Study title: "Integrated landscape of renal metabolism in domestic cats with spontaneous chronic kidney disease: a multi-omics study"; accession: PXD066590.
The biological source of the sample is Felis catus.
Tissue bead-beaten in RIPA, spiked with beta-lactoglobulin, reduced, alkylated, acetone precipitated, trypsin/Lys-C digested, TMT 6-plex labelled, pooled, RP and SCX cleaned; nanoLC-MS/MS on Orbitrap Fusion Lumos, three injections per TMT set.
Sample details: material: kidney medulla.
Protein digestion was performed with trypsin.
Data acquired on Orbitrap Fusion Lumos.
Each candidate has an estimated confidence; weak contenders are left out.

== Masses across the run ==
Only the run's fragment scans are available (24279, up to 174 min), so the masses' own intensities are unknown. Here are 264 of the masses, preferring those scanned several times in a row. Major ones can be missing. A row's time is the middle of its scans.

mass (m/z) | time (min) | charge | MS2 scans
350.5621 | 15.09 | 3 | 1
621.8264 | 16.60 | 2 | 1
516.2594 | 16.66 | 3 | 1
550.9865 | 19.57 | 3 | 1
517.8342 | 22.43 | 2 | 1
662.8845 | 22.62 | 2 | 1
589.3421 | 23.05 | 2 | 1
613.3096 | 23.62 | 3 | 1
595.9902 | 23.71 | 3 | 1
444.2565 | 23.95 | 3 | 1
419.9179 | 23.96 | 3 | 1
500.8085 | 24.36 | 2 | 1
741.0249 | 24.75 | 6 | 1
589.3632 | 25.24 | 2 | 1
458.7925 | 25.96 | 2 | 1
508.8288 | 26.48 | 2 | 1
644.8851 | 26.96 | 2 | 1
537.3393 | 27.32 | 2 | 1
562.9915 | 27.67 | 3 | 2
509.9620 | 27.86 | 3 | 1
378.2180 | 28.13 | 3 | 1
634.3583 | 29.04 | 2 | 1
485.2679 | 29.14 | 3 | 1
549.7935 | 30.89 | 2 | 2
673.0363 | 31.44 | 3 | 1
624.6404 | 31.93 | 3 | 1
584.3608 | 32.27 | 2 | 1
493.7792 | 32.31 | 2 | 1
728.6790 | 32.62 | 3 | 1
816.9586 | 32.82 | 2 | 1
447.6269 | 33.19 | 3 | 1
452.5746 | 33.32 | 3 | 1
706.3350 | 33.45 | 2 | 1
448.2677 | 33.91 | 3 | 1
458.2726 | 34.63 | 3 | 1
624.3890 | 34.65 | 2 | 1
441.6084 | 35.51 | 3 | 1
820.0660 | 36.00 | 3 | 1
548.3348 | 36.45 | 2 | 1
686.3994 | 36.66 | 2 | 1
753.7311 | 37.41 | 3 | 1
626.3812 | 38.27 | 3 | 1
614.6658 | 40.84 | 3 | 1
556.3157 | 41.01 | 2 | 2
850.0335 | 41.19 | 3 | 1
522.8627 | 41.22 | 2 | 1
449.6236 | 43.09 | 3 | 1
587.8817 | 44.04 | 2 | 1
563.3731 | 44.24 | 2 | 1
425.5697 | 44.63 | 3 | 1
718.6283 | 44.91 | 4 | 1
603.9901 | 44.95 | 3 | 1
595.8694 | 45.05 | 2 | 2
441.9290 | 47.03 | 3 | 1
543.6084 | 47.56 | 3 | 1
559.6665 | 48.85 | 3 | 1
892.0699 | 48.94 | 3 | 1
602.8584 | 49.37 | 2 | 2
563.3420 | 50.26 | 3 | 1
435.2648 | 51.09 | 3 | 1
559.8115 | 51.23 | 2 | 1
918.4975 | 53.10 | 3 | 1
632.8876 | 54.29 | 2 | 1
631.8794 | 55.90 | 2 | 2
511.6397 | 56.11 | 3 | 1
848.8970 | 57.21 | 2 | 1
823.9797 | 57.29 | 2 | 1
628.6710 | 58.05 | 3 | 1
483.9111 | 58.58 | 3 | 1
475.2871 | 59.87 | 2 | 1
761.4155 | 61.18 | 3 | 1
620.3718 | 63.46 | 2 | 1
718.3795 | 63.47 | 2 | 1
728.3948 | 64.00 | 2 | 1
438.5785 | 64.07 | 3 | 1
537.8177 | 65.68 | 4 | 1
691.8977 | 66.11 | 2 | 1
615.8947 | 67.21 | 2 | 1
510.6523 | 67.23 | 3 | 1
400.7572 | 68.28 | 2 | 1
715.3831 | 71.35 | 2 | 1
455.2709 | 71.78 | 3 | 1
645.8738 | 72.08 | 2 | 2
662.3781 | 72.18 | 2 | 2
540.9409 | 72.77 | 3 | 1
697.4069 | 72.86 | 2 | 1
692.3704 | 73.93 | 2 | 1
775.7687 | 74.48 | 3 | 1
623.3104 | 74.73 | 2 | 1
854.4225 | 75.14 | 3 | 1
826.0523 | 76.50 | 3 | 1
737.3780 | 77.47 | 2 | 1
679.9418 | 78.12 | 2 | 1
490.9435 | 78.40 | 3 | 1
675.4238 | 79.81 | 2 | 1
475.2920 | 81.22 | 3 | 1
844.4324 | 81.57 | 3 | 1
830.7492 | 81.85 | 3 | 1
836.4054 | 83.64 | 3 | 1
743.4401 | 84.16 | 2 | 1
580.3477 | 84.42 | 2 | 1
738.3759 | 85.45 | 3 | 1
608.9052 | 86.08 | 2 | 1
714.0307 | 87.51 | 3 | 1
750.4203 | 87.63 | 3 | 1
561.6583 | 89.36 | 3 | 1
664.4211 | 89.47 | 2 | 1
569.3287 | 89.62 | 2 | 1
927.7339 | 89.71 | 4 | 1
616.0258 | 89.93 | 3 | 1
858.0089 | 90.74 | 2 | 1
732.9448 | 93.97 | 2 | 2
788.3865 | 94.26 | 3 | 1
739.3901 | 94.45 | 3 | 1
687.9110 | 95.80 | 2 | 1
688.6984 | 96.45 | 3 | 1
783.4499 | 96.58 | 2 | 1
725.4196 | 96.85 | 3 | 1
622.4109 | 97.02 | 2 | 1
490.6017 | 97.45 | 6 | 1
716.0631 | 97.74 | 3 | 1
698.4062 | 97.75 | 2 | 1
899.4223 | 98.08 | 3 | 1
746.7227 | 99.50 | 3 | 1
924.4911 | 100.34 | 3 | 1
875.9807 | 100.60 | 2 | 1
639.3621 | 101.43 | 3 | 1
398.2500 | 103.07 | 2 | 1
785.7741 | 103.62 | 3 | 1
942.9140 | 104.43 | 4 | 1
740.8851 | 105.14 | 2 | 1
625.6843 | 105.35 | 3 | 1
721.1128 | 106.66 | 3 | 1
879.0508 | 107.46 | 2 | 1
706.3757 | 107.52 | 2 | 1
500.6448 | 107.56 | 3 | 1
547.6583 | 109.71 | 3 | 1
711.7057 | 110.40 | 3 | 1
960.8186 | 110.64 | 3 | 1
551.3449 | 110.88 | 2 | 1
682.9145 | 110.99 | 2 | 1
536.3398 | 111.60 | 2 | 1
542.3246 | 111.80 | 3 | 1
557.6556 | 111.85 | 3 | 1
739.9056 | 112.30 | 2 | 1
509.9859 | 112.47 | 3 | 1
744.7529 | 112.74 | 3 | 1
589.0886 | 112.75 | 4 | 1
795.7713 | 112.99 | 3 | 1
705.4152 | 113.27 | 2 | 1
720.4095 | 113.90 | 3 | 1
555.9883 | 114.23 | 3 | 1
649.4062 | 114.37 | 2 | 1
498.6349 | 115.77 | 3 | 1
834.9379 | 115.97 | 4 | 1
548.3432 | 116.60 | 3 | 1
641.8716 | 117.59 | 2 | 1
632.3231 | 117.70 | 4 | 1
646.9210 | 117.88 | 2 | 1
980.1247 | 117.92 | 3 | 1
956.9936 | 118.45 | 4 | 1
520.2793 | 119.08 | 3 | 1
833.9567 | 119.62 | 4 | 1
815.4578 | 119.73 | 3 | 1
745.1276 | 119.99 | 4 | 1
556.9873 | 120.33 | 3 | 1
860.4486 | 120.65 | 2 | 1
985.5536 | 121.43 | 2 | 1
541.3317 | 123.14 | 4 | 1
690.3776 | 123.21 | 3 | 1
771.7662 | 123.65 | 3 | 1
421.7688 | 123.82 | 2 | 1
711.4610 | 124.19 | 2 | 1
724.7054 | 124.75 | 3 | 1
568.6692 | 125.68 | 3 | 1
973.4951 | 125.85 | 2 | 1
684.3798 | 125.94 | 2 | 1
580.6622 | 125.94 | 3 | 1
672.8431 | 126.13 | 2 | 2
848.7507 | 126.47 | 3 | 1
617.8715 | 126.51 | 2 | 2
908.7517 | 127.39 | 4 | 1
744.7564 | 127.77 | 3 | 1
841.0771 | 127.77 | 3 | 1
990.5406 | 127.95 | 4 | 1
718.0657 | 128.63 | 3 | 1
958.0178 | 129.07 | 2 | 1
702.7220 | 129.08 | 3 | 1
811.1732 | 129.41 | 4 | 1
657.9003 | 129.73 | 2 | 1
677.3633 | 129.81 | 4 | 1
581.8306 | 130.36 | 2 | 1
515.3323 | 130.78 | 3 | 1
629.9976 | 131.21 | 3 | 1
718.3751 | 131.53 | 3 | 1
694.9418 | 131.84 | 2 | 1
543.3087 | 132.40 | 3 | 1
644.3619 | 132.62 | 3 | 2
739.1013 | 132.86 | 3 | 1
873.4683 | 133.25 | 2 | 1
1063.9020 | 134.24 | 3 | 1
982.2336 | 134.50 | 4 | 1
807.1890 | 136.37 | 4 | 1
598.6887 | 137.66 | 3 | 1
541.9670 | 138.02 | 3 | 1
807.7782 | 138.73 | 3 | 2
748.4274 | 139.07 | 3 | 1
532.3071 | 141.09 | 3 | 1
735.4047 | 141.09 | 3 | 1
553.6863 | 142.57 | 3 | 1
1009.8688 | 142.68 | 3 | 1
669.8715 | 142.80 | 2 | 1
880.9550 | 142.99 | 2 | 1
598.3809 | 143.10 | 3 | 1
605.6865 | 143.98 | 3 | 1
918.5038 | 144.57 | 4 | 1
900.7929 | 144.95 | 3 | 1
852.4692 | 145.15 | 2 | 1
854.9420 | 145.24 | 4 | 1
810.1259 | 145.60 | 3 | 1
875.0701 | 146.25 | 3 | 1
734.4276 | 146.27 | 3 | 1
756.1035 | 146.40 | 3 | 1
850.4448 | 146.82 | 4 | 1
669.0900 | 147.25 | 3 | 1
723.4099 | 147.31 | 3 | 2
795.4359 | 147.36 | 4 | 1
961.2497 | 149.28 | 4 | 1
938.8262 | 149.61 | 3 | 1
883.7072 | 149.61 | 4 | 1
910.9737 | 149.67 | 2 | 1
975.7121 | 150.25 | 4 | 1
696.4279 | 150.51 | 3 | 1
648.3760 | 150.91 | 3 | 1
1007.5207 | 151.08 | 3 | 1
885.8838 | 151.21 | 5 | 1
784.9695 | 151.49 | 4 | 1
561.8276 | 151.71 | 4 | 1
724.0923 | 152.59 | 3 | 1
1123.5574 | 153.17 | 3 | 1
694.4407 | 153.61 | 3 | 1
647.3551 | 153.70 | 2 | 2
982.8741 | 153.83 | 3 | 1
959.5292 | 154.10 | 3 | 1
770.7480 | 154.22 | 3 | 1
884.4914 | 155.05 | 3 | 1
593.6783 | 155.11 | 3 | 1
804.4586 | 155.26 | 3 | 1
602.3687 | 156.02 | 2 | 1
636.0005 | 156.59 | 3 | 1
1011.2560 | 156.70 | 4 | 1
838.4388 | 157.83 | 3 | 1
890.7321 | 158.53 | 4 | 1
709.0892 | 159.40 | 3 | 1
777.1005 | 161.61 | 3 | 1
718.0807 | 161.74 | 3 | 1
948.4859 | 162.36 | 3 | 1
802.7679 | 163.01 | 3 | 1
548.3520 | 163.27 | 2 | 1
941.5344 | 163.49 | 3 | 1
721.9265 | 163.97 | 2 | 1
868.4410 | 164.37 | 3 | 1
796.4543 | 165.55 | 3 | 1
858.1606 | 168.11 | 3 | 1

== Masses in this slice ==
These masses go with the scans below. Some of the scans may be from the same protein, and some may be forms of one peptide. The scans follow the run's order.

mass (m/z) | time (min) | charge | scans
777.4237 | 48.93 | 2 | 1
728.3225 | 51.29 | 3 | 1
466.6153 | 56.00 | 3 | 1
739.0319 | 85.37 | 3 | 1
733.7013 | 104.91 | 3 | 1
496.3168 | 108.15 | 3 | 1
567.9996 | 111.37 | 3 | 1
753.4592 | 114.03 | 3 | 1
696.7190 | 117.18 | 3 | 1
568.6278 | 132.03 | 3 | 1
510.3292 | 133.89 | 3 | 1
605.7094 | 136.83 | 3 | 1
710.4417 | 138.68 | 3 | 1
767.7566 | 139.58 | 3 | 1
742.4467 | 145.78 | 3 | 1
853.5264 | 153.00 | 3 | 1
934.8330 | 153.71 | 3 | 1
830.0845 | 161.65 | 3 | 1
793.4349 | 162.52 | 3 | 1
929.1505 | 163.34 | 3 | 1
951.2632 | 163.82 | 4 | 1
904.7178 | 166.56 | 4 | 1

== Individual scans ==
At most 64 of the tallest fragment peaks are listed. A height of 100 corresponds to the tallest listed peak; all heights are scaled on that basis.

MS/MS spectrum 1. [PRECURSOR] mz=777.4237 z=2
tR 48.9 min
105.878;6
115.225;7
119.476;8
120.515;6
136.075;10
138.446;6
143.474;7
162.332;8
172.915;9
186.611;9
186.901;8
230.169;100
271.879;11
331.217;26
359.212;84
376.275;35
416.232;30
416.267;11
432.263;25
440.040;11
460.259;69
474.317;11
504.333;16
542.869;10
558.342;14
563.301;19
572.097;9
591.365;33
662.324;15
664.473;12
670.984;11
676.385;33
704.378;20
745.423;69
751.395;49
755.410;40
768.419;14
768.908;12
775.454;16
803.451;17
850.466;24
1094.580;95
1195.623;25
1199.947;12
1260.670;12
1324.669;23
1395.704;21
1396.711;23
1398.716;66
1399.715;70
Call: [TMT6plex]-ETPFVC[Carbamidomethyl]SQK[TMT6plex] 0.99
Peak annotations: [(230.169, "whole tag"), (1094.580, "y7+"), (359.212, "b1+"), (460.259, "b2+"), (751.395, "y4+"), (376.275, "y1+"), (676.385, "a4+"), (591.365, "y3+"), (331.217, "a1+"), (432.263, "a2+"), (1195.623, "y8+"), (850.466, "y5+"), (704.378, "b4+"), (803.451, "b5+"), (775.454, "a5+"), (504.333, "y2+"), (768.419, "p-H2O++"), (768.908, "p-NH3++")]

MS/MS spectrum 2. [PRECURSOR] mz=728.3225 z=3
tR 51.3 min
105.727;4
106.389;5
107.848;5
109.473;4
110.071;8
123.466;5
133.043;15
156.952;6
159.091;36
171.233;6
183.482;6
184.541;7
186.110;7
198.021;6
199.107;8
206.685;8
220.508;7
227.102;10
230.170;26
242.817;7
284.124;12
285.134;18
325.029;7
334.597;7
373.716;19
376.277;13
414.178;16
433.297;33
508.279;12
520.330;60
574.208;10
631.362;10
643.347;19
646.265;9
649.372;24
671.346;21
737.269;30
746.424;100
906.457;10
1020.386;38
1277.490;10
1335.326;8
Call: FHEC[Carbamidomethyl]YPGEWAC[Carbamidomethyl]PESGK[TMT6plex] 0.99
Peak annotations: [(746.424, "y5+"), (520.330, "y3+"), (1020.386, "b8+"), (159.091, "immonium W"), (433.297, "y2+"), (737.269, "b5+"), (230.170, "whole tag"), (649.372, "y4+"), (373.716, "y5++"), (285.134, "b2+"), (414.178, "b3+"), (133.043, "immonium C(cam)"), (376.277, "y1+"), (284.124, "int PGE"), (906.457, "y6+"), (574.208, "b4+"), (227.102, "int PE"), (631.362, "y4-H2O+"), (199.107, "int PE-CO"), (110.071, "immonium H")]

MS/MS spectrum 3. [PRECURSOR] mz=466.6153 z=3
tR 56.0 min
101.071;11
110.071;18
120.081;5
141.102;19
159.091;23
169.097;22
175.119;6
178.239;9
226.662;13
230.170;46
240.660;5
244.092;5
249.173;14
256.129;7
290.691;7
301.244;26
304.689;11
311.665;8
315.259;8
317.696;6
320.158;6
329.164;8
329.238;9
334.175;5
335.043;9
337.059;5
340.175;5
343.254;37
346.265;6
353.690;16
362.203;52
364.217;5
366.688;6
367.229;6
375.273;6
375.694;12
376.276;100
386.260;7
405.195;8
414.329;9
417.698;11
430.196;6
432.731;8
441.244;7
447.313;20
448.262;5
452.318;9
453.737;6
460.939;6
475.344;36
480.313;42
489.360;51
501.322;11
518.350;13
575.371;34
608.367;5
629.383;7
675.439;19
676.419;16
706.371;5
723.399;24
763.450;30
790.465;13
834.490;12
Call: [TMT6plex]-LHQDLWK[TMT6plex] 0.85
Peak annotations: [(376.276, "y1+"), (362.203, "b4++"), (230.170, "whole tag"), (480.313, "b2+"), (343.254, "b1+"), (723.399, "b4+"), (159.091, "immonium W"), (675.439, "y3+"), (110.071, "immonium H"), (353.690, "b4-NH3++"), (790.465, "y4+"), (101.071, "immonium Q"), (304.689, "b3++"), (452.318, "a2+"), (315.259, "a1+"), (460.939, "p-NH3+++"), (608.367, "b3+"), (244.092, "int QD"), (706.371, "b4-NH3+"), (240.660, "b2++")]

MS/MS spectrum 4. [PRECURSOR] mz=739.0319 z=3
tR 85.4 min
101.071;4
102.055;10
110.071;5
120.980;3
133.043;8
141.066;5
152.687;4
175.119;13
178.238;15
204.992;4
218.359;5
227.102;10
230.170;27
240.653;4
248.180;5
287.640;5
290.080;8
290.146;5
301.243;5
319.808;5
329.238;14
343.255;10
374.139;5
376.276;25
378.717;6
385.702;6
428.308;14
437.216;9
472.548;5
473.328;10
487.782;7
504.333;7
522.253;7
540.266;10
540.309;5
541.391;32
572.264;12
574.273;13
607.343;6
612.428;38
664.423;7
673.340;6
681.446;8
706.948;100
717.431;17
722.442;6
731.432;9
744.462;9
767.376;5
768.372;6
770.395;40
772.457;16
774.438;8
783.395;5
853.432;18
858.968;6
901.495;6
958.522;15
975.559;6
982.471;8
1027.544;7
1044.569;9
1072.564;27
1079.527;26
Call: [TMT6plex]-VVIAC[Carbamidomethyl]EGNPEM[Oxidation]PVHFDR 0.99
Peak annotations: [(770.395, "y6+"), (612.428, "b4+"), (541.391, "b3+"), (1072.564, "b8+"), (230.170, "whole tag"), (1079.527, "y9-CH4SO+"), (853.432, "y7-CH4SO+"), (772.457, "b5+"), (958.522, "b7+"), (428.308, "b2+"), (329.238, "b1+"), (574.273, "y4+"), (175.119, "y1+"), (572.264, "y9++"), (102.055, "immonium E"), (540.266, "y9-CH4SO++"), (744.462, "a5+"), (437.216, "y3+"), (1044.569, "a8+"), (982.471, "y8-CH4SO+"), (133.043, "immonium C(cam)"), (673.340, "y5+"), (385.702, "y6++"), (901.495, "b6+"), (110.071, "immonium H"), (374.139, "int PEM[Oxidation]"), (287.640, "y4++"), (290.146, "y2+"), (301.243, "a1+")]

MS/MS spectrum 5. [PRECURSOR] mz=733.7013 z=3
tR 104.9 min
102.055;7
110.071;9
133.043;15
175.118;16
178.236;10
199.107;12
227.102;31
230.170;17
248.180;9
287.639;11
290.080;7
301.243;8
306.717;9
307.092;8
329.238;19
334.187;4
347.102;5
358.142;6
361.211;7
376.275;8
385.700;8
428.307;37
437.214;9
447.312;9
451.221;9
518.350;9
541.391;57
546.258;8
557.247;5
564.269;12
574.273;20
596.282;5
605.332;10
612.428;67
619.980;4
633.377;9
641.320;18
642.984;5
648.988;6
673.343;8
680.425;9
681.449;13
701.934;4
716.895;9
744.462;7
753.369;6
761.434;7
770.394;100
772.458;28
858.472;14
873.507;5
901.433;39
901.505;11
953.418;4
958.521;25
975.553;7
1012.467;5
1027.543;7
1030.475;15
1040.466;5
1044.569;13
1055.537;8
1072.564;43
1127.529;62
Compared with scan 4, this peptide measures about 15.99 Da lighter. The peaks in common include that scan's b8+, y1+, y3+, y4+, y4++, y5+, y6+ and y6++. Shifted by that mass, divided by the ion's charge: scan 4's y9++ to 564.269.
Call: [TMT6plex]-VVIAC[Carbamidomethyl]EGNPEMPVHFDR 0.99
Peak annotations: [(770.394, "y6+"), (612.428, "b4+"), (1127.529, "y9+"), (541.391, "b3+"), (1072.564, "b8+"), (901.433, "y7+"), (428.307, "b2+"), (227.102, "int PE"), (772.458, "b5+"), (958.521, "b7+"), (574.273, "y4+"), (329.238, "b1+"), (230.170, "whole tag"), (175.118, "y1+"), (133.043, "immonium C(cam)"), (1030.475, "y8+"), (1044.569, "a8+"), (564.269, "y9++"), (199.107, "int PE-CO"), (901.505, "b6+"), (287.639, "y4++"), (451.221, "y7++"), (110.071, "immonium H"), (437.214, "y3+"), (673.343, "y5+"), (385.700, "y6++"), (301.243, "a1+"), (1055.537, "b8-NH3+"), (290.080, "int C[Carbamidomethyl]E"), (744.462, "a5+"), (102.055, "immonium E"), (753.369, "y6-NH3+"), (358.142, "int PEM"), (557.247, "y4-NH3+"), (596.282, "int PVHFD"), (873.507, "a6+"), (1012.467, "y8-H2O+"), (347.102, "int C[Carbamidomethyl]EG"), (334.187, "int PVH")]

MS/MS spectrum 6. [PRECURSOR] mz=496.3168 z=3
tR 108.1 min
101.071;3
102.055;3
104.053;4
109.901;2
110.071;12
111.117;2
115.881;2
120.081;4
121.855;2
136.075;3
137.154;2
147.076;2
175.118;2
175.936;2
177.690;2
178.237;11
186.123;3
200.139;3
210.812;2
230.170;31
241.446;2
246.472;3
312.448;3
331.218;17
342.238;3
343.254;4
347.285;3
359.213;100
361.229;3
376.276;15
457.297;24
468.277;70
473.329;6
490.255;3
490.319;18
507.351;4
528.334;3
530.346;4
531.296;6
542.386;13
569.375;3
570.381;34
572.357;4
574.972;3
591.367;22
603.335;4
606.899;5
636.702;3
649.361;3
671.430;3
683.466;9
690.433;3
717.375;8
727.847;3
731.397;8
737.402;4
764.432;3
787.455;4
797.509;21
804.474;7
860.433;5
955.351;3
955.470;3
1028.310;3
Call: [TMT6plex]-INIINVTNK[TMT6plex] 0.99
Peak annotations: [(570.381, "b3+"), (230.170, "whole tag"), (457.297, "b2+"), (591.367, "y3+"), (797.509, "b5+"), (490.319, "y2+"), (376.276, "y1+"), (542.386, "a3+"), (683.466, "b4+"), (804.474, "y5+"), (787.455, "y5-NH3+"), (343.254, "b1+"), (690.433, "y4+")]

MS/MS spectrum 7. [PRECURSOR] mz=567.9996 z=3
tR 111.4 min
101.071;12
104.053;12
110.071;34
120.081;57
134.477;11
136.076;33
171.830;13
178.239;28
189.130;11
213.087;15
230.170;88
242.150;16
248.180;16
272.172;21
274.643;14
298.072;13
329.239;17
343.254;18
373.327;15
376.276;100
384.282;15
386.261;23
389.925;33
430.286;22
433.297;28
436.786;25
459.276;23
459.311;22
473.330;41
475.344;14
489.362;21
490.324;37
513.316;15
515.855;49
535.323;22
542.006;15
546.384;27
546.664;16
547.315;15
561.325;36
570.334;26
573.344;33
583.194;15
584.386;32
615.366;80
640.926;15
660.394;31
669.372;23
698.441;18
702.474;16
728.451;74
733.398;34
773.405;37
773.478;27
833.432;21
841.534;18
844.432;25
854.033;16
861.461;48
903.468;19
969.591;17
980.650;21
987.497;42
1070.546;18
Call: [TMT6plex]-TQVGLIQYANIPR 0.99
Peak annotations: [(230.170, "whole tag"), (615.366, "b4+"), (728.451, "b5+"), (861.461, "y7+"), (733.398, "y6+"), (136.076, "immonium Y"), (570.334, "y5+"), (844.432, "y7-NH3+"), (459.276, "b2+"), (272.172, "y2+"), (841.534, "b6+"), (969.591, "b7+"), (101.071, "immonium Q")]

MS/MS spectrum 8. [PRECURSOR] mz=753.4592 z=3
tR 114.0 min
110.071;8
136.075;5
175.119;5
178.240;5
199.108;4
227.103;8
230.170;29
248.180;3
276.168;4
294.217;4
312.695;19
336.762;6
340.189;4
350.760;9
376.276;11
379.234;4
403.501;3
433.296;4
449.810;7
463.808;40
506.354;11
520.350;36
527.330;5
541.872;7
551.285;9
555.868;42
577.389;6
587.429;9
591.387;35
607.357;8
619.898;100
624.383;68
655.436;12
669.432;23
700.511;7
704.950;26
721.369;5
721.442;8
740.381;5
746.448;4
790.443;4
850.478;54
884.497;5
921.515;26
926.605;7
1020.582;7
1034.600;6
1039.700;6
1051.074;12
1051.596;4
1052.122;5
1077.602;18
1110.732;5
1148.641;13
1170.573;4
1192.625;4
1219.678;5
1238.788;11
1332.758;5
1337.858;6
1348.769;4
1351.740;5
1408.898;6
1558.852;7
Call: [TMT6plex]-K[TMT6plex]LPELAAGVAPEPPLAAR 0.99
Peak annotations: [(619.898, "b8++"), (624.383, "y6+"), (850.478, "y8+"), (555.868, "b6++"), (463.808, "b4++"), (520.350, "b5++"), (591.387, "b7++"), (230.170, "whole tag"), (921.515, "y9+"), (704.950, "b10++"), (669.432, "b9++"), (312.695, "y6++"), (1077.602, "y11+"), (1148.641, "y12+"), (1238.788, "b8+"), (350.760, "b2++"), (587.429, "b1+"), (607.357, "y6-NH3+"), (227.103, "int PE"), (1558.852, "y16+"), (700.511, "b2+"), (1020.582, "y10+"), (926.605, "b4+"), (1337.858, "b9+"), (1408.898, "b10+"), (1039.700, "b5+"), (175.119, "y1+"), (1110.732, "b6+"), (1332.758, "y14+"), (1219.678, "y13+"), (527.330, "y5+"), (379.234, "int PPLA"), (199.108, "int PE-CO"), (340.189, "int LPE"), (294.217, "b1++")]

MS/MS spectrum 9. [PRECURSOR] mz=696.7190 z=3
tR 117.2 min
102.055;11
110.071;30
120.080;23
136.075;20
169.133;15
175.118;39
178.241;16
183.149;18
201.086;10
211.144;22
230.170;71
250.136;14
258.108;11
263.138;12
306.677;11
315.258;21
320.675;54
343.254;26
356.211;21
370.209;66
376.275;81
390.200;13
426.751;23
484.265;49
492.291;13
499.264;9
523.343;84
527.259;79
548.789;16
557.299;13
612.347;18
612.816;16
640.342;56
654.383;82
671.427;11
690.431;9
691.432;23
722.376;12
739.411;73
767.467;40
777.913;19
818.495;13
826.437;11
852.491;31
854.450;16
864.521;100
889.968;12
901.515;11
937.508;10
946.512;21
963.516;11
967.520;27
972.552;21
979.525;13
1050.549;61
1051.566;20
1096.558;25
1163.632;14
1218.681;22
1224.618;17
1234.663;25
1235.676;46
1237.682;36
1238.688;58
Call: [TMT6plex]-C[Carbamidomethyl]HLVIDEQPLMFK[TMT6plex] 0.99
Peak annotations: [(864.521, "y5+"), (523.343, "y2+"), (654.383, "y3+"), (376.275, "y1+"), (527.259, "b2+"), (739.411, "b4+"), (230.170, "whole tag"), (370.209, "b4++"), (640.342, "b3+"), (320.675, "b3++"), (484.265, "b6++"), (767.467, "y4+"), (852.491, "b5+"), (110.071, "immonium H"), (967.520, "b6+"), (1096.558, "b7+"), (426.751, "b5++"), (120.080, "immonium F"), (211.144, "int PL"), (612.347, "a3+"), (183.149, "int PL-CO"), (1224.618, "b8+"), (548.789, "b7++"), (612.816, "b8++"), (390.200, "b1+"), (102.055, "immonium E"), (258.108, "int EQ"), (499.264, "a2+")]

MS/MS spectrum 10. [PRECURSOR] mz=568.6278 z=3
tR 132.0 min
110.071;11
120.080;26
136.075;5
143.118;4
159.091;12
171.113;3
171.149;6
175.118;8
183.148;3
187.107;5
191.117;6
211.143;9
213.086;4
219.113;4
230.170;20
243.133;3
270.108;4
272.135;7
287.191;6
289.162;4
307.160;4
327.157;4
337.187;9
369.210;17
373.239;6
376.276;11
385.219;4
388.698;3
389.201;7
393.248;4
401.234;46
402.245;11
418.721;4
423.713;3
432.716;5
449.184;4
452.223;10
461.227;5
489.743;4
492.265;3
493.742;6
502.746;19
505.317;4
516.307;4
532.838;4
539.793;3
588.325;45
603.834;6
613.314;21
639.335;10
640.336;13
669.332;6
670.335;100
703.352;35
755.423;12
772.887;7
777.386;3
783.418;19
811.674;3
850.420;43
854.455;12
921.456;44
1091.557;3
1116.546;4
Call: [TMT6plex]-GNPDGIAFDWINR 0.99
Peak annotations: [(670.335, "b5+"), (401.234, "b2+"), (588.325, "y4+"), (921.456, "y7+"), (850.420, "y6+"), (703.352, "y5+"), (120.080, "immonium F"), (613.314, "b4+"), (230.170, "whole tag"), (783.418, "b6+"), (854.455, "b7+"), (159.091, "immonium W"), (755.423, "a6+"), (402.245, "y3+"), (452.223, "y7-H2O++"), (175.118, "y1+"), (272.135, "y2-NH3+"), (373.239, "a2+"), (287.191, "b1+"), (191.117, "int AF-CO"), (461.227, "y7++"), (289.162, "y2+"), (143.118, "int GI-CO"), (270.108, "int PDG"), (219.113, "int AF"), (213.086, "int PD"), (1116.546, "b9+"), (449.184, "int FDW"), (385.219, "y3-NH3+"), (171.113, "int GI"), (1091.557, "y9+")]

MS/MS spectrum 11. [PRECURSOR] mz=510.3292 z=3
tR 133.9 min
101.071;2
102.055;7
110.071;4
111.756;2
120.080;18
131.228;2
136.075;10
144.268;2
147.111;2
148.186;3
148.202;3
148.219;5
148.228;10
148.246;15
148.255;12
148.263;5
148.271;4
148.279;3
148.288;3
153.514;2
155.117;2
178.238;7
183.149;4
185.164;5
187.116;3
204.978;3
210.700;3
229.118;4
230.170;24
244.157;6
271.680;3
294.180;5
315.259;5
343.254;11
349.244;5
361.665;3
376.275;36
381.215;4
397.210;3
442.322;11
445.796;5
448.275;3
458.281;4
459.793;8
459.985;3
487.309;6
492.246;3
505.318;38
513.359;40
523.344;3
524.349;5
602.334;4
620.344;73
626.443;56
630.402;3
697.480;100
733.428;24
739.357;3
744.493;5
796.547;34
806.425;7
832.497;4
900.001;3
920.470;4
Call: [TMT6plex]-LVAIAVIDEK[TMT6plex] 0.99
Peak annotations: [(697.480, "b5+"), (620.344, "y3+"), (626.443, "b4+"), (513.359, "b3+"), (505.318, "y2+"), (376.275, "y1+"), (796.547, "b6+"), (733.428, "y4+"), (230.170, "whole tag"), (343.254, "b1+"), (442.322, "b2+"), (102.055, "immonium E"), (244.157, "y2-H2O++"), (487.309, "y2-H2O+"), (315.259, "a1+"), (229.118, "int ID"), (832.497, "y5+"), (602.334, "y3-H2O+")]

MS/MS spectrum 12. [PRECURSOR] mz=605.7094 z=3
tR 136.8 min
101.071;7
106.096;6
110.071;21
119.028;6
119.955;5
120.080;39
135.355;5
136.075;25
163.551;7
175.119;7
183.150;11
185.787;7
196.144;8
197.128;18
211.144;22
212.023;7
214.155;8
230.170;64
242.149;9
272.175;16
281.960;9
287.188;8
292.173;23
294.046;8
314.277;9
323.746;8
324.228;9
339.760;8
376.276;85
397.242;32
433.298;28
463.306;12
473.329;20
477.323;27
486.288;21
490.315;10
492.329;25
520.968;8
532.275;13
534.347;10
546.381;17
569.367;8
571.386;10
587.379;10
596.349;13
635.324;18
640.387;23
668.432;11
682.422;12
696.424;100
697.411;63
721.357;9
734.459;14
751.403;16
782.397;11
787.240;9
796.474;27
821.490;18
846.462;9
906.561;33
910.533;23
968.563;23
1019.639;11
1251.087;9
Call: [TMT6plex]-GQAPLPLLVGYTK[TMT6plex] 0.99
Peak annotations: [(696.424, "b5+"), (376.276, "y1+"), (230.170, "whole tag"), (697.411, "y4+"), (906.561, "b7+"), (397.242, "b2-H2O+"), (477.323, "y2+"), (796.474, "y5+"), (136.075, "immonium Y"), (640.387, "y3+"), (486.288, "b3+"), (668.432, "a5+"), (1019.639, "b8+"), (324.228, "int LPL"), (287.188, "b1+"), (101.071, "immonium Q")]

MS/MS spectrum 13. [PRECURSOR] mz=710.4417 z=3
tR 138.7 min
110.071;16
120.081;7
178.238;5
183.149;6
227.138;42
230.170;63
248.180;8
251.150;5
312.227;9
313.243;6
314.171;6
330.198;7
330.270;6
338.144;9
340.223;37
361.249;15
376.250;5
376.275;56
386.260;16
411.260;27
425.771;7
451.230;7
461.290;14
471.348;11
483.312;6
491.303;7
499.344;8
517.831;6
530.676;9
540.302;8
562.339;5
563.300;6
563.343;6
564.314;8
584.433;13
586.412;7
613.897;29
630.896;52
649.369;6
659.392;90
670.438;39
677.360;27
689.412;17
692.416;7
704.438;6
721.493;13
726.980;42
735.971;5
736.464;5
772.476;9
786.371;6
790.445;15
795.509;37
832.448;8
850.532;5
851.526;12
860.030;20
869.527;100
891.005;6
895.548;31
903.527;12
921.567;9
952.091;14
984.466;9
Call: [Acetyl]-ALLAEHLLK[TMT6plex]PLPADK[TMT6plex] 0.99
Peak annotations: [(869.527, "y6+"), (659.392, "y4+"), (230.170, "whole tag"), (376.275, "y1+"), (630.896, "b9++"), (227.138, "b2+"), (726.980, "y9++"), (670.438, "y8++"), (340.223, "b3+"), (795.509, "y10++"), (895.548, "y12++"), (613.897, "y7++"), (677.360, "b6+"), (411.260, "b4+"), (860.030, "y11++"), (110.071, "immonium H"), (790.445, "b7+"), (952.091, "y13++"), (584.433, "int LLK[TMT6plex]"), (721.493, "int HLLK[TMT6plex]"), (903.527, "b8+"), (471.348, "int LK[TMT6plex]"), (338.144, "int AEH"), (312.227, "a3+"), (772.476, "y5+"), (540.302, "b5+"), (330.198, "y4++"), (451.230, "int LAEH"), (491.303, "y2+"), (704.438, "p-H2O+++"), (649.369, "a6+"), (314.171, "int LAE"), (735.971, "b11++"), (251.150, "int HL"), (562.339, "y3+")]

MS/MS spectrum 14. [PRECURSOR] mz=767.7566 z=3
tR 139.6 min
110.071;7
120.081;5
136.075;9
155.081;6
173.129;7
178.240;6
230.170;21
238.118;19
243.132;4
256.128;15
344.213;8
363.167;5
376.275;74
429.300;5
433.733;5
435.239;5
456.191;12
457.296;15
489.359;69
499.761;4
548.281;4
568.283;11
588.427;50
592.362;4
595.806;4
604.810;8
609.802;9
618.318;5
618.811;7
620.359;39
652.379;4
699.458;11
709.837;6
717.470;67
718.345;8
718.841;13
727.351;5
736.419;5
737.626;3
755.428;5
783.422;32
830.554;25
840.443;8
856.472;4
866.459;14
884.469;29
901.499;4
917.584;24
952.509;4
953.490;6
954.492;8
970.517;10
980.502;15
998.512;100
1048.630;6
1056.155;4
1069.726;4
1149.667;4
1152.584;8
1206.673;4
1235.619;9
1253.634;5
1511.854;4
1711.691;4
Call: [TMT6plex]-NLYYTNPGTMSIEVLK[TMT6plex] 0.99
Peak annotations: [(998.512, "b6+"), (376.275, "y1+"), (489.359, "y2+"), (717.470, "y4+"), (588.427, "y3+"), (620.359, "b3+"), (783.422, "b4+"), (884.469, "b5+"), (830.554, "y5+"), (917.584, "y6+"), (230.170, "whole tag"), (238.118, "int PGT-H2O"), (256.128, "int PGT"), (457.296, "b2+"), (980.502, "b6-H2O+"), (866.459, "b5-H2O+"), (699.458, "y4-H2O+"), (970.517, "y15-H2O++"), (1235.619, "b9-H2O+"), (136.075, "immonium Y"), (344.213, "b1+"), (1152.584, "b8+"), (1048.630, "y7+"), (155.081, "int PG"), (429.300, "a2+"), (755.428, "a4+"), (1253.634, "b9+"), (1149.667, "y8+"), (652.379, "y10++"), (592.362, "a3+"), (243.132, "int IE"), (856.472, "a5+")]

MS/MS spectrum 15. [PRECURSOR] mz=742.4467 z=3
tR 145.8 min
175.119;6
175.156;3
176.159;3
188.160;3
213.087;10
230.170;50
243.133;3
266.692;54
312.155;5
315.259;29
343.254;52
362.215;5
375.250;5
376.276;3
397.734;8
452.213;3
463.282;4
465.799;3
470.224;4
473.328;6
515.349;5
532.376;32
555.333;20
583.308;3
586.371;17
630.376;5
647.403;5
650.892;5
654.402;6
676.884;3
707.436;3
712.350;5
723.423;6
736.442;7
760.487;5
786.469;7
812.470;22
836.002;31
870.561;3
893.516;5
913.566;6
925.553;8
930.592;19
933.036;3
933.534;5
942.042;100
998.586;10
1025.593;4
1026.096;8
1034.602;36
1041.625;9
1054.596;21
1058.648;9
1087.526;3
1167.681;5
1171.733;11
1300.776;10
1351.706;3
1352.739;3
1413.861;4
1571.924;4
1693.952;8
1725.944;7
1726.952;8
Call: [TMT6plex]-LPDVSALELQGLIDK[TMT6plex]R 0.99
Peak annotations: [(942.042, "y15++"), (266.692, "y2++"), (343.254, "b1+"), (230.170, "whole tag"), (532.376, "y2+"), (836.002, "y13++"), (315.259, "a1+"), (812.470, "b6+"), (1054.596, "b8+"), (555.333, "b3+"), (930.592, "y6+"), (586.371, "y8++"), (1171.733, "y8+"), (213.087, "int PD"), (1300.776, "y9+"), (1058.648, "y7+"), (1041.625, "y7-NH3+"), (925.553, "b7+"), (1693.952, "b14+"), (736.442, "p-H2O+++"), (786.469, "y12++"), (913.566, "y6-NH3+"), (723.423, "b5-H2O+"), (654.402, "b4+"), (175.119, "y1+"), (1167.681, "b9+"), (893.516, "y14++"), (933.534, "y15-NH3++"), (312.155, "int PDV"), (630.376, "y3-NH3+"), (515.349, "y2-NH3+"), (650.892, "y9++"), (647.403, "y3+"), (760.487, "y4+"), (1413.861, "y10+"), (1571.924, "y12+"), (470.224, "int PDVSA"), (707.436, "y10++"), (933.036, "y15-H2O++"), (583.308, "int PDVSAL"), (243.133, "int LE"), (465.799, "y6++")]

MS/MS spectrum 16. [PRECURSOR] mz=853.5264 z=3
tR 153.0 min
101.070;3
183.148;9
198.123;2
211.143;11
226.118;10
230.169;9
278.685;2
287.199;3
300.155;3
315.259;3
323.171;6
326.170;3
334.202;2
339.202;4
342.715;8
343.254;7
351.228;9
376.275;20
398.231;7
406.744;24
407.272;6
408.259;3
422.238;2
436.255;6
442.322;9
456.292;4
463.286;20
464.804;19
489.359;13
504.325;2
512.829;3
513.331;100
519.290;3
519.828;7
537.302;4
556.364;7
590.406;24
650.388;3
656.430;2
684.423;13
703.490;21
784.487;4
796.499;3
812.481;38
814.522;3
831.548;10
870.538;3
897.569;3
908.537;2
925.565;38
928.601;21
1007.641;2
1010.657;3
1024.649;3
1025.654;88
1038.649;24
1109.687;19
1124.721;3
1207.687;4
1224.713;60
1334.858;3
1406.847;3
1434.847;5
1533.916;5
Call: [TMT6plex]-LVNQQLLADPLVPPQLTIK[TMT6plex] 0.99
Peak annotations: [(513.331, "y7++"), (1025.654, "y7+"), (1224.713, "b9+"), (812.481, "b5+"), (925.565, "b6+"), (1038.649, "b7+"), (590.406, "y3+"), (928.601, "y6+"), (703.490, "y4+"), (376.275, "y1+"), (1109.687, "b8+"), (464.804, "y6++"), (489.359, "y2+"), (684.423, "b4+"), (211.143, "int PL"), (831.548, "y5+"), (226.118, "int PQ"), (442.322, "b2+"), (183.148, "int PL-CO"), (230.169, "whole tag"), (556.364, "b3+"), (343.254, "b1+"), (323.171, "int PPQ"), (436.255, "int PPQL"), (407.272, "y5-H2O++"), (1434.847, "b11+"), (1533.916, "b12+"), (537.302, "int PPQLT"), (1207.687, "b9-NH3+"), (784.487, "a5+"), (456.292, "y6-NH3++"), (339.202, "int PQL"), (1334.858, "y10+"), (300.155, "int LAD"), (897.569, "a6+"), (814.522, "y5-NH3+"), (101.070, "immonium Q"), (1010.657, "a7+"), (326.170, "int DPL"), (1406.847, "a11+"), (315.259, "a1+"), (650.388, "int PPQLTI"), (1124.721, "y8+"), (1007.641, "y7-H2O+"), (908.537, "b6-NH3+"), (422.238, "int VPPQ"), (504.325, "y7-H2O++"), (198.123, "int PQ-CO"), (656.430, "a4+")]

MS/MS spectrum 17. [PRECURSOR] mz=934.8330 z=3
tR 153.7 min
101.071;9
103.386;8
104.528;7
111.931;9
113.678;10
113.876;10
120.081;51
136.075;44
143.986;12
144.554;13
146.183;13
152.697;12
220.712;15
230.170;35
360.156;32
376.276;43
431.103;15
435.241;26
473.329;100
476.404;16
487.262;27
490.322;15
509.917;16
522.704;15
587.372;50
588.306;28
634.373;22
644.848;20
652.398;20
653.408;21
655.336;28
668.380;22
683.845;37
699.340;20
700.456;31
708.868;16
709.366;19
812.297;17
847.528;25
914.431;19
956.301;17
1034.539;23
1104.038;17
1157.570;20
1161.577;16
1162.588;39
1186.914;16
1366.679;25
Call: [TMT6plex]-IFSGPSSEQFGYAVQQFINPK[TMT6plex] 0.99
Peak annotations: [(473.329, "y2+"), (120.081, "immonium F"), (587.372, "y3+"), (136.075, "immonium Y"), (376.276, "y1+"), (1162.588, "b9+"), (230.170, "whole tag"), (700.456, "y4+"), (847.528, "y5+"), (1366.679, "b11+"), (1034.539, "b8+"), (634.373, "b4+"), (490.322, "b2+"), (101.071, "immonium Q")]

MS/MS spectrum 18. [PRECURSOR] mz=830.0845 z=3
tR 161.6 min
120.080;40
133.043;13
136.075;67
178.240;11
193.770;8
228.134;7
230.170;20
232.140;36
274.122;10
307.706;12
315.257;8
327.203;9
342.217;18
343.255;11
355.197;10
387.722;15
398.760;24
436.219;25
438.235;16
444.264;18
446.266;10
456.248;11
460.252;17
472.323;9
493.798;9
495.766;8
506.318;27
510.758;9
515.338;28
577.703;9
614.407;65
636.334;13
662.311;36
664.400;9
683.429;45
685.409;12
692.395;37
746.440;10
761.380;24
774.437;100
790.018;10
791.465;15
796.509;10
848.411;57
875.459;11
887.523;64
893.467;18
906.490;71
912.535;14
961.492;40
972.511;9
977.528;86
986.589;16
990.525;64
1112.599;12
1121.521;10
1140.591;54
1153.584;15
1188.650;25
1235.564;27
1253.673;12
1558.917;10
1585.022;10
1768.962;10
Call: [TMT6plex]-LYWVDAYLNC[Carbamidomethyl]LSVSDLDGR 0.99
Peak annotations: [(977.528, "b6+"), (906.490, "b5+"), (136.075, "immonium Y"), (848.411, "y8+"), (1140.591, "b7+"), (961.492, "y9+"), (692.395, "b3+"), (232.140, "y2+"), (662.311, "y6+"), (506.318, "b2+"), (1235.564, "y11+"), (761.380, "y7+"), (230.170, "whole tag"), (460.252, "y4+"), (791.465, "b4+"), (133.043, "immonium C(cam)"), (1112.599, "a7+"), (1253.673, "b8+"), (343.255, "b1+"), (1121.521, "y10+"), (274.122, "int C[Carbamidomethyl]L"), (664.400, "a3+"), (315.257, "a1+"), (228.134, "int LN")]

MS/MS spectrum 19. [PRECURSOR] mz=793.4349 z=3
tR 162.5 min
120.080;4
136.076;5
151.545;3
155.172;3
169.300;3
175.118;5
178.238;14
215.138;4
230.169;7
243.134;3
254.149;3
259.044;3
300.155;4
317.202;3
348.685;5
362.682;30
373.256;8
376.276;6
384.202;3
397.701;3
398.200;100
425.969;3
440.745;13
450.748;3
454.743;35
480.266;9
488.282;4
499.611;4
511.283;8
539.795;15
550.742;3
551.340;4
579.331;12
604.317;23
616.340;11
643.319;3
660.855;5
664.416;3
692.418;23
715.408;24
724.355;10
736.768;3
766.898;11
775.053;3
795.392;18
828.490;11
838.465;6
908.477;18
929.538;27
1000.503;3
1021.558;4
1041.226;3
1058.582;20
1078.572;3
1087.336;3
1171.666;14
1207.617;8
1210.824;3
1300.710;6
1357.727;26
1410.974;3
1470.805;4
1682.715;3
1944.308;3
Call: [TMT6plex]-GHGGGEALLGELETLVQDVVR 0.99
Peak annotations: [(398.200, "b7++"), (454.743, "b8++"), (362.682, "b6++"), (929.538, "y8+"), (1357.727, "y12+"), (715.408, "y6+"), (604.317, "b11++"), (1058.582, "y9+"), (795.392, "b7+"), (908.477, "b8+"), (539.795, "b10++"), (1171.666, "y10+"), (616.340, "y5+"), (828.490, "y7+"), (766.898, "b14-H2O++"), (724.355, "b6+"), (511.283, "b9++"), (1207.617, "b11+"), (373.256, "y3+"), (230.169, "whole tag"), (1300.710, "y11+"), (175.118, "y1+"), (660.855, "b12++"), (300.155, "int LGE"), (1470.805, "y13+"), (1021.558, "b9+"), (215.138, "int TL"), (488.282, "y4+"), (1078.572, "b10+"), (243.134, "int EL")]

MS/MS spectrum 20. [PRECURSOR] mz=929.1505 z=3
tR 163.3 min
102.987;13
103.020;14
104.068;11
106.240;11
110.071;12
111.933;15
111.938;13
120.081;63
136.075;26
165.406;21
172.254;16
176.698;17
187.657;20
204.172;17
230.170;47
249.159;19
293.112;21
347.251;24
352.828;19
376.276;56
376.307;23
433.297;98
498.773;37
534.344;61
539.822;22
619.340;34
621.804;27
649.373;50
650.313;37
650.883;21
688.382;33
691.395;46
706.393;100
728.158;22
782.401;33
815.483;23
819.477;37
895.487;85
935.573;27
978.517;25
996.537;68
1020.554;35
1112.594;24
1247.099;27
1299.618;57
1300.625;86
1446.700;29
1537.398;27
Call: [TMT6plex]-FQNYLTMDGFLLYELGDTGK[TMT6plex] via the M+2 peak 0.99
Peak annotations: [(706.393, "y5+"), (433.297, "y2+"), (1300.625, "b9+ iso1"), (895.487, "b5+"), (996.537, "b6+"), (120.081, "immonium F"), (534.344, "y3+"), (1299.618, "b9+"), (376.276, "y1+"), (649.373, "y4+"), (230.170, "whole tag"), (819.477, "y6+"), (619.340, "b3+"), (782.401, "b4+"), (688.382, "y5-H2O+"), (1446.700, "b10+"), (136.075, "immonium Y"), (978.517, "b6-H2O+"), (293.112, "int YE")]

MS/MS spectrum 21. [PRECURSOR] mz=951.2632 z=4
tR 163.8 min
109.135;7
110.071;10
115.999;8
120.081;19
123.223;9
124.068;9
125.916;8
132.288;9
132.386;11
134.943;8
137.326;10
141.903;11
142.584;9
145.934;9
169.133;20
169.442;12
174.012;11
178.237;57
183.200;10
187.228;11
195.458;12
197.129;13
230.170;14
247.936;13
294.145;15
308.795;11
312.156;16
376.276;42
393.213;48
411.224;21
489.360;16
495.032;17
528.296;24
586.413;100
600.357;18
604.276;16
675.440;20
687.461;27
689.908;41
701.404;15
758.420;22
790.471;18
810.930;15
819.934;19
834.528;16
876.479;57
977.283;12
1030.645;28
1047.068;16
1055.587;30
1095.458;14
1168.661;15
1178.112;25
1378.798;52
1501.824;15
Call: [TMT6plex]-QIETGPFLEAVSHLPPFFDC[Carbamidomethyl]LGSPVFTPIK[TMT6plex] 0.90
Peak annotations: [(586.413, "y3+"), (876.479, "b14++"), (376.276, "y1+"), (1030.645, "y7+"), (687.461, "y4+"), (1178.112, "b19++"), (758.420, "b5+"), (169.133, "int PV-CO"), (120.081, "immonium F"), (819.934, "b13++"), (600.357, "b3+"), (1047.068, "b17++"), (489.360, "y2+"), (834.528, "y5+"), (604.276, "int PPFFD"), (1501.824, "b12+"), (810.930, "b13-H2O++"), (701.404, "b4+"), (230.170, "whole tag"), (197.129, "int PV"), (110.071, "immonium H")]

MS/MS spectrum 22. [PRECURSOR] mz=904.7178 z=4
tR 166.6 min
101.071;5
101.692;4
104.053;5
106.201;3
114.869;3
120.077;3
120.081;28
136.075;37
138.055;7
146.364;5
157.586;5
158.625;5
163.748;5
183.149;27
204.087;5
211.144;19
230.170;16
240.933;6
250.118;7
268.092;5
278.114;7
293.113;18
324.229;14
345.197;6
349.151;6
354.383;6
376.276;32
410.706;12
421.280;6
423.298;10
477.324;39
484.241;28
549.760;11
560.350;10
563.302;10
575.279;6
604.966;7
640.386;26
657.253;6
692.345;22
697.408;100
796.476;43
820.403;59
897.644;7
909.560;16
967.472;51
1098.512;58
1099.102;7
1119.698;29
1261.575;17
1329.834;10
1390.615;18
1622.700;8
Relative to scan 12, the neutral mass is about 1800.74 Da heavier. Recurring here: scan 12's y1+, y2+, y3+, y4+ and y5+.
Call: [TMT6plex]-DFAEQFMYEYSINYGQAPLPLLVGYTK[TMT6plex] 0.99
Peak annotations: [(697.408, "y4+"), (820.403, "b5+"), (1098.512, "b7+"), (967.472, "b6+"), (796.476, "y5+"), (477.324, "y2+"), (136.075, "immonium Y"), (376.276, "y1+"), (1119.698, "y8+"), (120.081, "immonium F"), (183.149, "int PL-CO"), (640.386, "y3+"), (692.345, "b4+"), (211.144, "int PL"), (1390.615, "b9+"), (293.113, "int YE"), (1261.575, "b8+"), (909.560, "y6+"), (230.170, "whole tag"), (324.229, "int LPL"), (423.298, "int PLLV"), (1329.834, "y10+"), (563.302, "b3+"), (560.350, "y8++"), (1622.700, "b11-H2O+"), (250.118, "int NY-CO"), (278.114, "int NY"), (349.151, "int YGQ"), (345.197, "b1+"), (421.280, "int PLPL"), (104.053, "immonium M"), (101.071, "immonium Q")]

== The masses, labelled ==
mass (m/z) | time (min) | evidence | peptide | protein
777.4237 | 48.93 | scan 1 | [TMT6plex]-ETPFVC[Carbamidomethyl]SQK[TMT6plex] | LRP2
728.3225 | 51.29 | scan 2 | FHEC[Carbamidomethyl]YPGEWAC[Carbamidomethyl]PESGK[TMT6plex] | LRP2
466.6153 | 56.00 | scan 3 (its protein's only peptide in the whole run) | [TMT6plex]-LHQDLWK[TMT6plex] | CEP250 (rests on one peptide)
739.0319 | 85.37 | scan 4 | [TMT6plex]-VVIAC[Carbamidomethyl]EGNPEM[Oxidation]PVHFDR | RNASE4
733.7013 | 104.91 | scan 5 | [TMT6plex]-VVIAC[Carbamidomethyl]EGNPEMPVHFDR | RNASE4
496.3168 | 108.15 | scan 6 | [TMT6plex]-INIINVTNK[TMT6plex] | EIF2A
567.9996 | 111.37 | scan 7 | [TMT6plex]-TQVGLIQYANIPR | ITGA2
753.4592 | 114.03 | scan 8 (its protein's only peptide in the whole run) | [TMT6plex]-K[TMT6plex]LPELAAGVAPEPPLAAR | RASIP1 (rests on one peptide)
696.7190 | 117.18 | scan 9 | [TMT6plex]-C[Carbamidomethyl]HLVIDEQPLMFK[TMT6plex] | LIMS2
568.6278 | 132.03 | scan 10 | [TMT6plex]-GNPDGIAFDWINR | LRP2
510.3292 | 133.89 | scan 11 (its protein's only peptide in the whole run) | [TMT6plex]-LVAIAVIDEK[TMT6plex] | TMX3 (rests on one peptide)
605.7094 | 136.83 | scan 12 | [TMT6plex]-GQAPLPLLVGYTK[TMT6plex] | Vitamin D-binding protein (A0ABI7XRM3)
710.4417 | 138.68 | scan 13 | [Acetyl]-ALLAEHLLK[TMT6plex]PLPADK[TMT6plex] | GLTP
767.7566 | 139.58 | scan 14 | [TMT6plex]-NLYYTNPGTMSIEVLK[TMT6plex] | LRP2
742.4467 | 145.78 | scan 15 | [TMT6plex]-LPDVSALELQGLIDK[TMT6plex]R | Vitamin D-binding protein (A0ABI7XRM3)
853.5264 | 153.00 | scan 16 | [TMT6plex]-LVNQQLLADPLVPPQLTIK[TMT6plex] | NDUFS1
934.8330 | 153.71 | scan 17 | [TMT6plex]-IFSGPSSEQFGYAVQQFINPK[TMT6plex] | ITGA2
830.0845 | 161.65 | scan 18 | [TMT6plex]-LYWVDAYLNC[Carbamidomethyl]LSVSDLDGR | LRP2
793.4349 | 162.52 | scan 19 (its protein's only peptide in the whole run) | [TMT6plex]-GHGGGEALLGELETLVQDVVR | FADS6 (rests on one peptide)
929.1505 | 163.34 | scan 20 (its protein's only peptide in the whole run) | [TMT6plex]-FQNYLTMDGFLLYELGDTGK[TMT6plex] via the M+2 peak | TMX3 (rests on one peptide)
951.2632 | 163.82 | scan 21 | [TMT6plex]-QIETGPFLEAVSHLPPFFDC[Carbamidomethyl]LGSPVFTPIK[TMT6plex] | GLTP
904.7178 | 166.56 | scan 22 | [TMT6plex]-DFAEQFMYEYSINYGQAPLPLLVGYTK[TMT6plex] | Vitamin D-binding protein (A0ABI7XRM3)

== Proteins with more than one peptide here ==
- Scans 1, 2, 10, 14 and 18: 5 peptides of EGF-like domain-containing protein (LRP2, A0ABI8A380). These scans cover residues 263-278, 1837-1852, 2467-2479, 3158-3166 and 3284-3302 of its 4651 residues.
- Scans 7 and 17: 2 peptides of VWFA domain-containing protein (ITGA2, A0ABI7XWL7). These scans cover residues 35-55 and 205-217 of its 1177 residues.
- Scans 11 and 20: 2 peptides of protein disulfide-isomerase (TMX3, A0ABI7X3V7). These scans cover residues 296-325 of its 521 residues.
- Scans 12, 15 and 22: 3 peptides of Vitamin D-binding protein (GC, A0ABI7XRM3). These scans cover residues 154-180 and 430-445 of its 474 residues.
- Scans 13 and 21: 2 peptides of Glycolipid transfer protein (GLTP, A0ABI7Y583). These scans cover residues 2-46 of its 218 residues.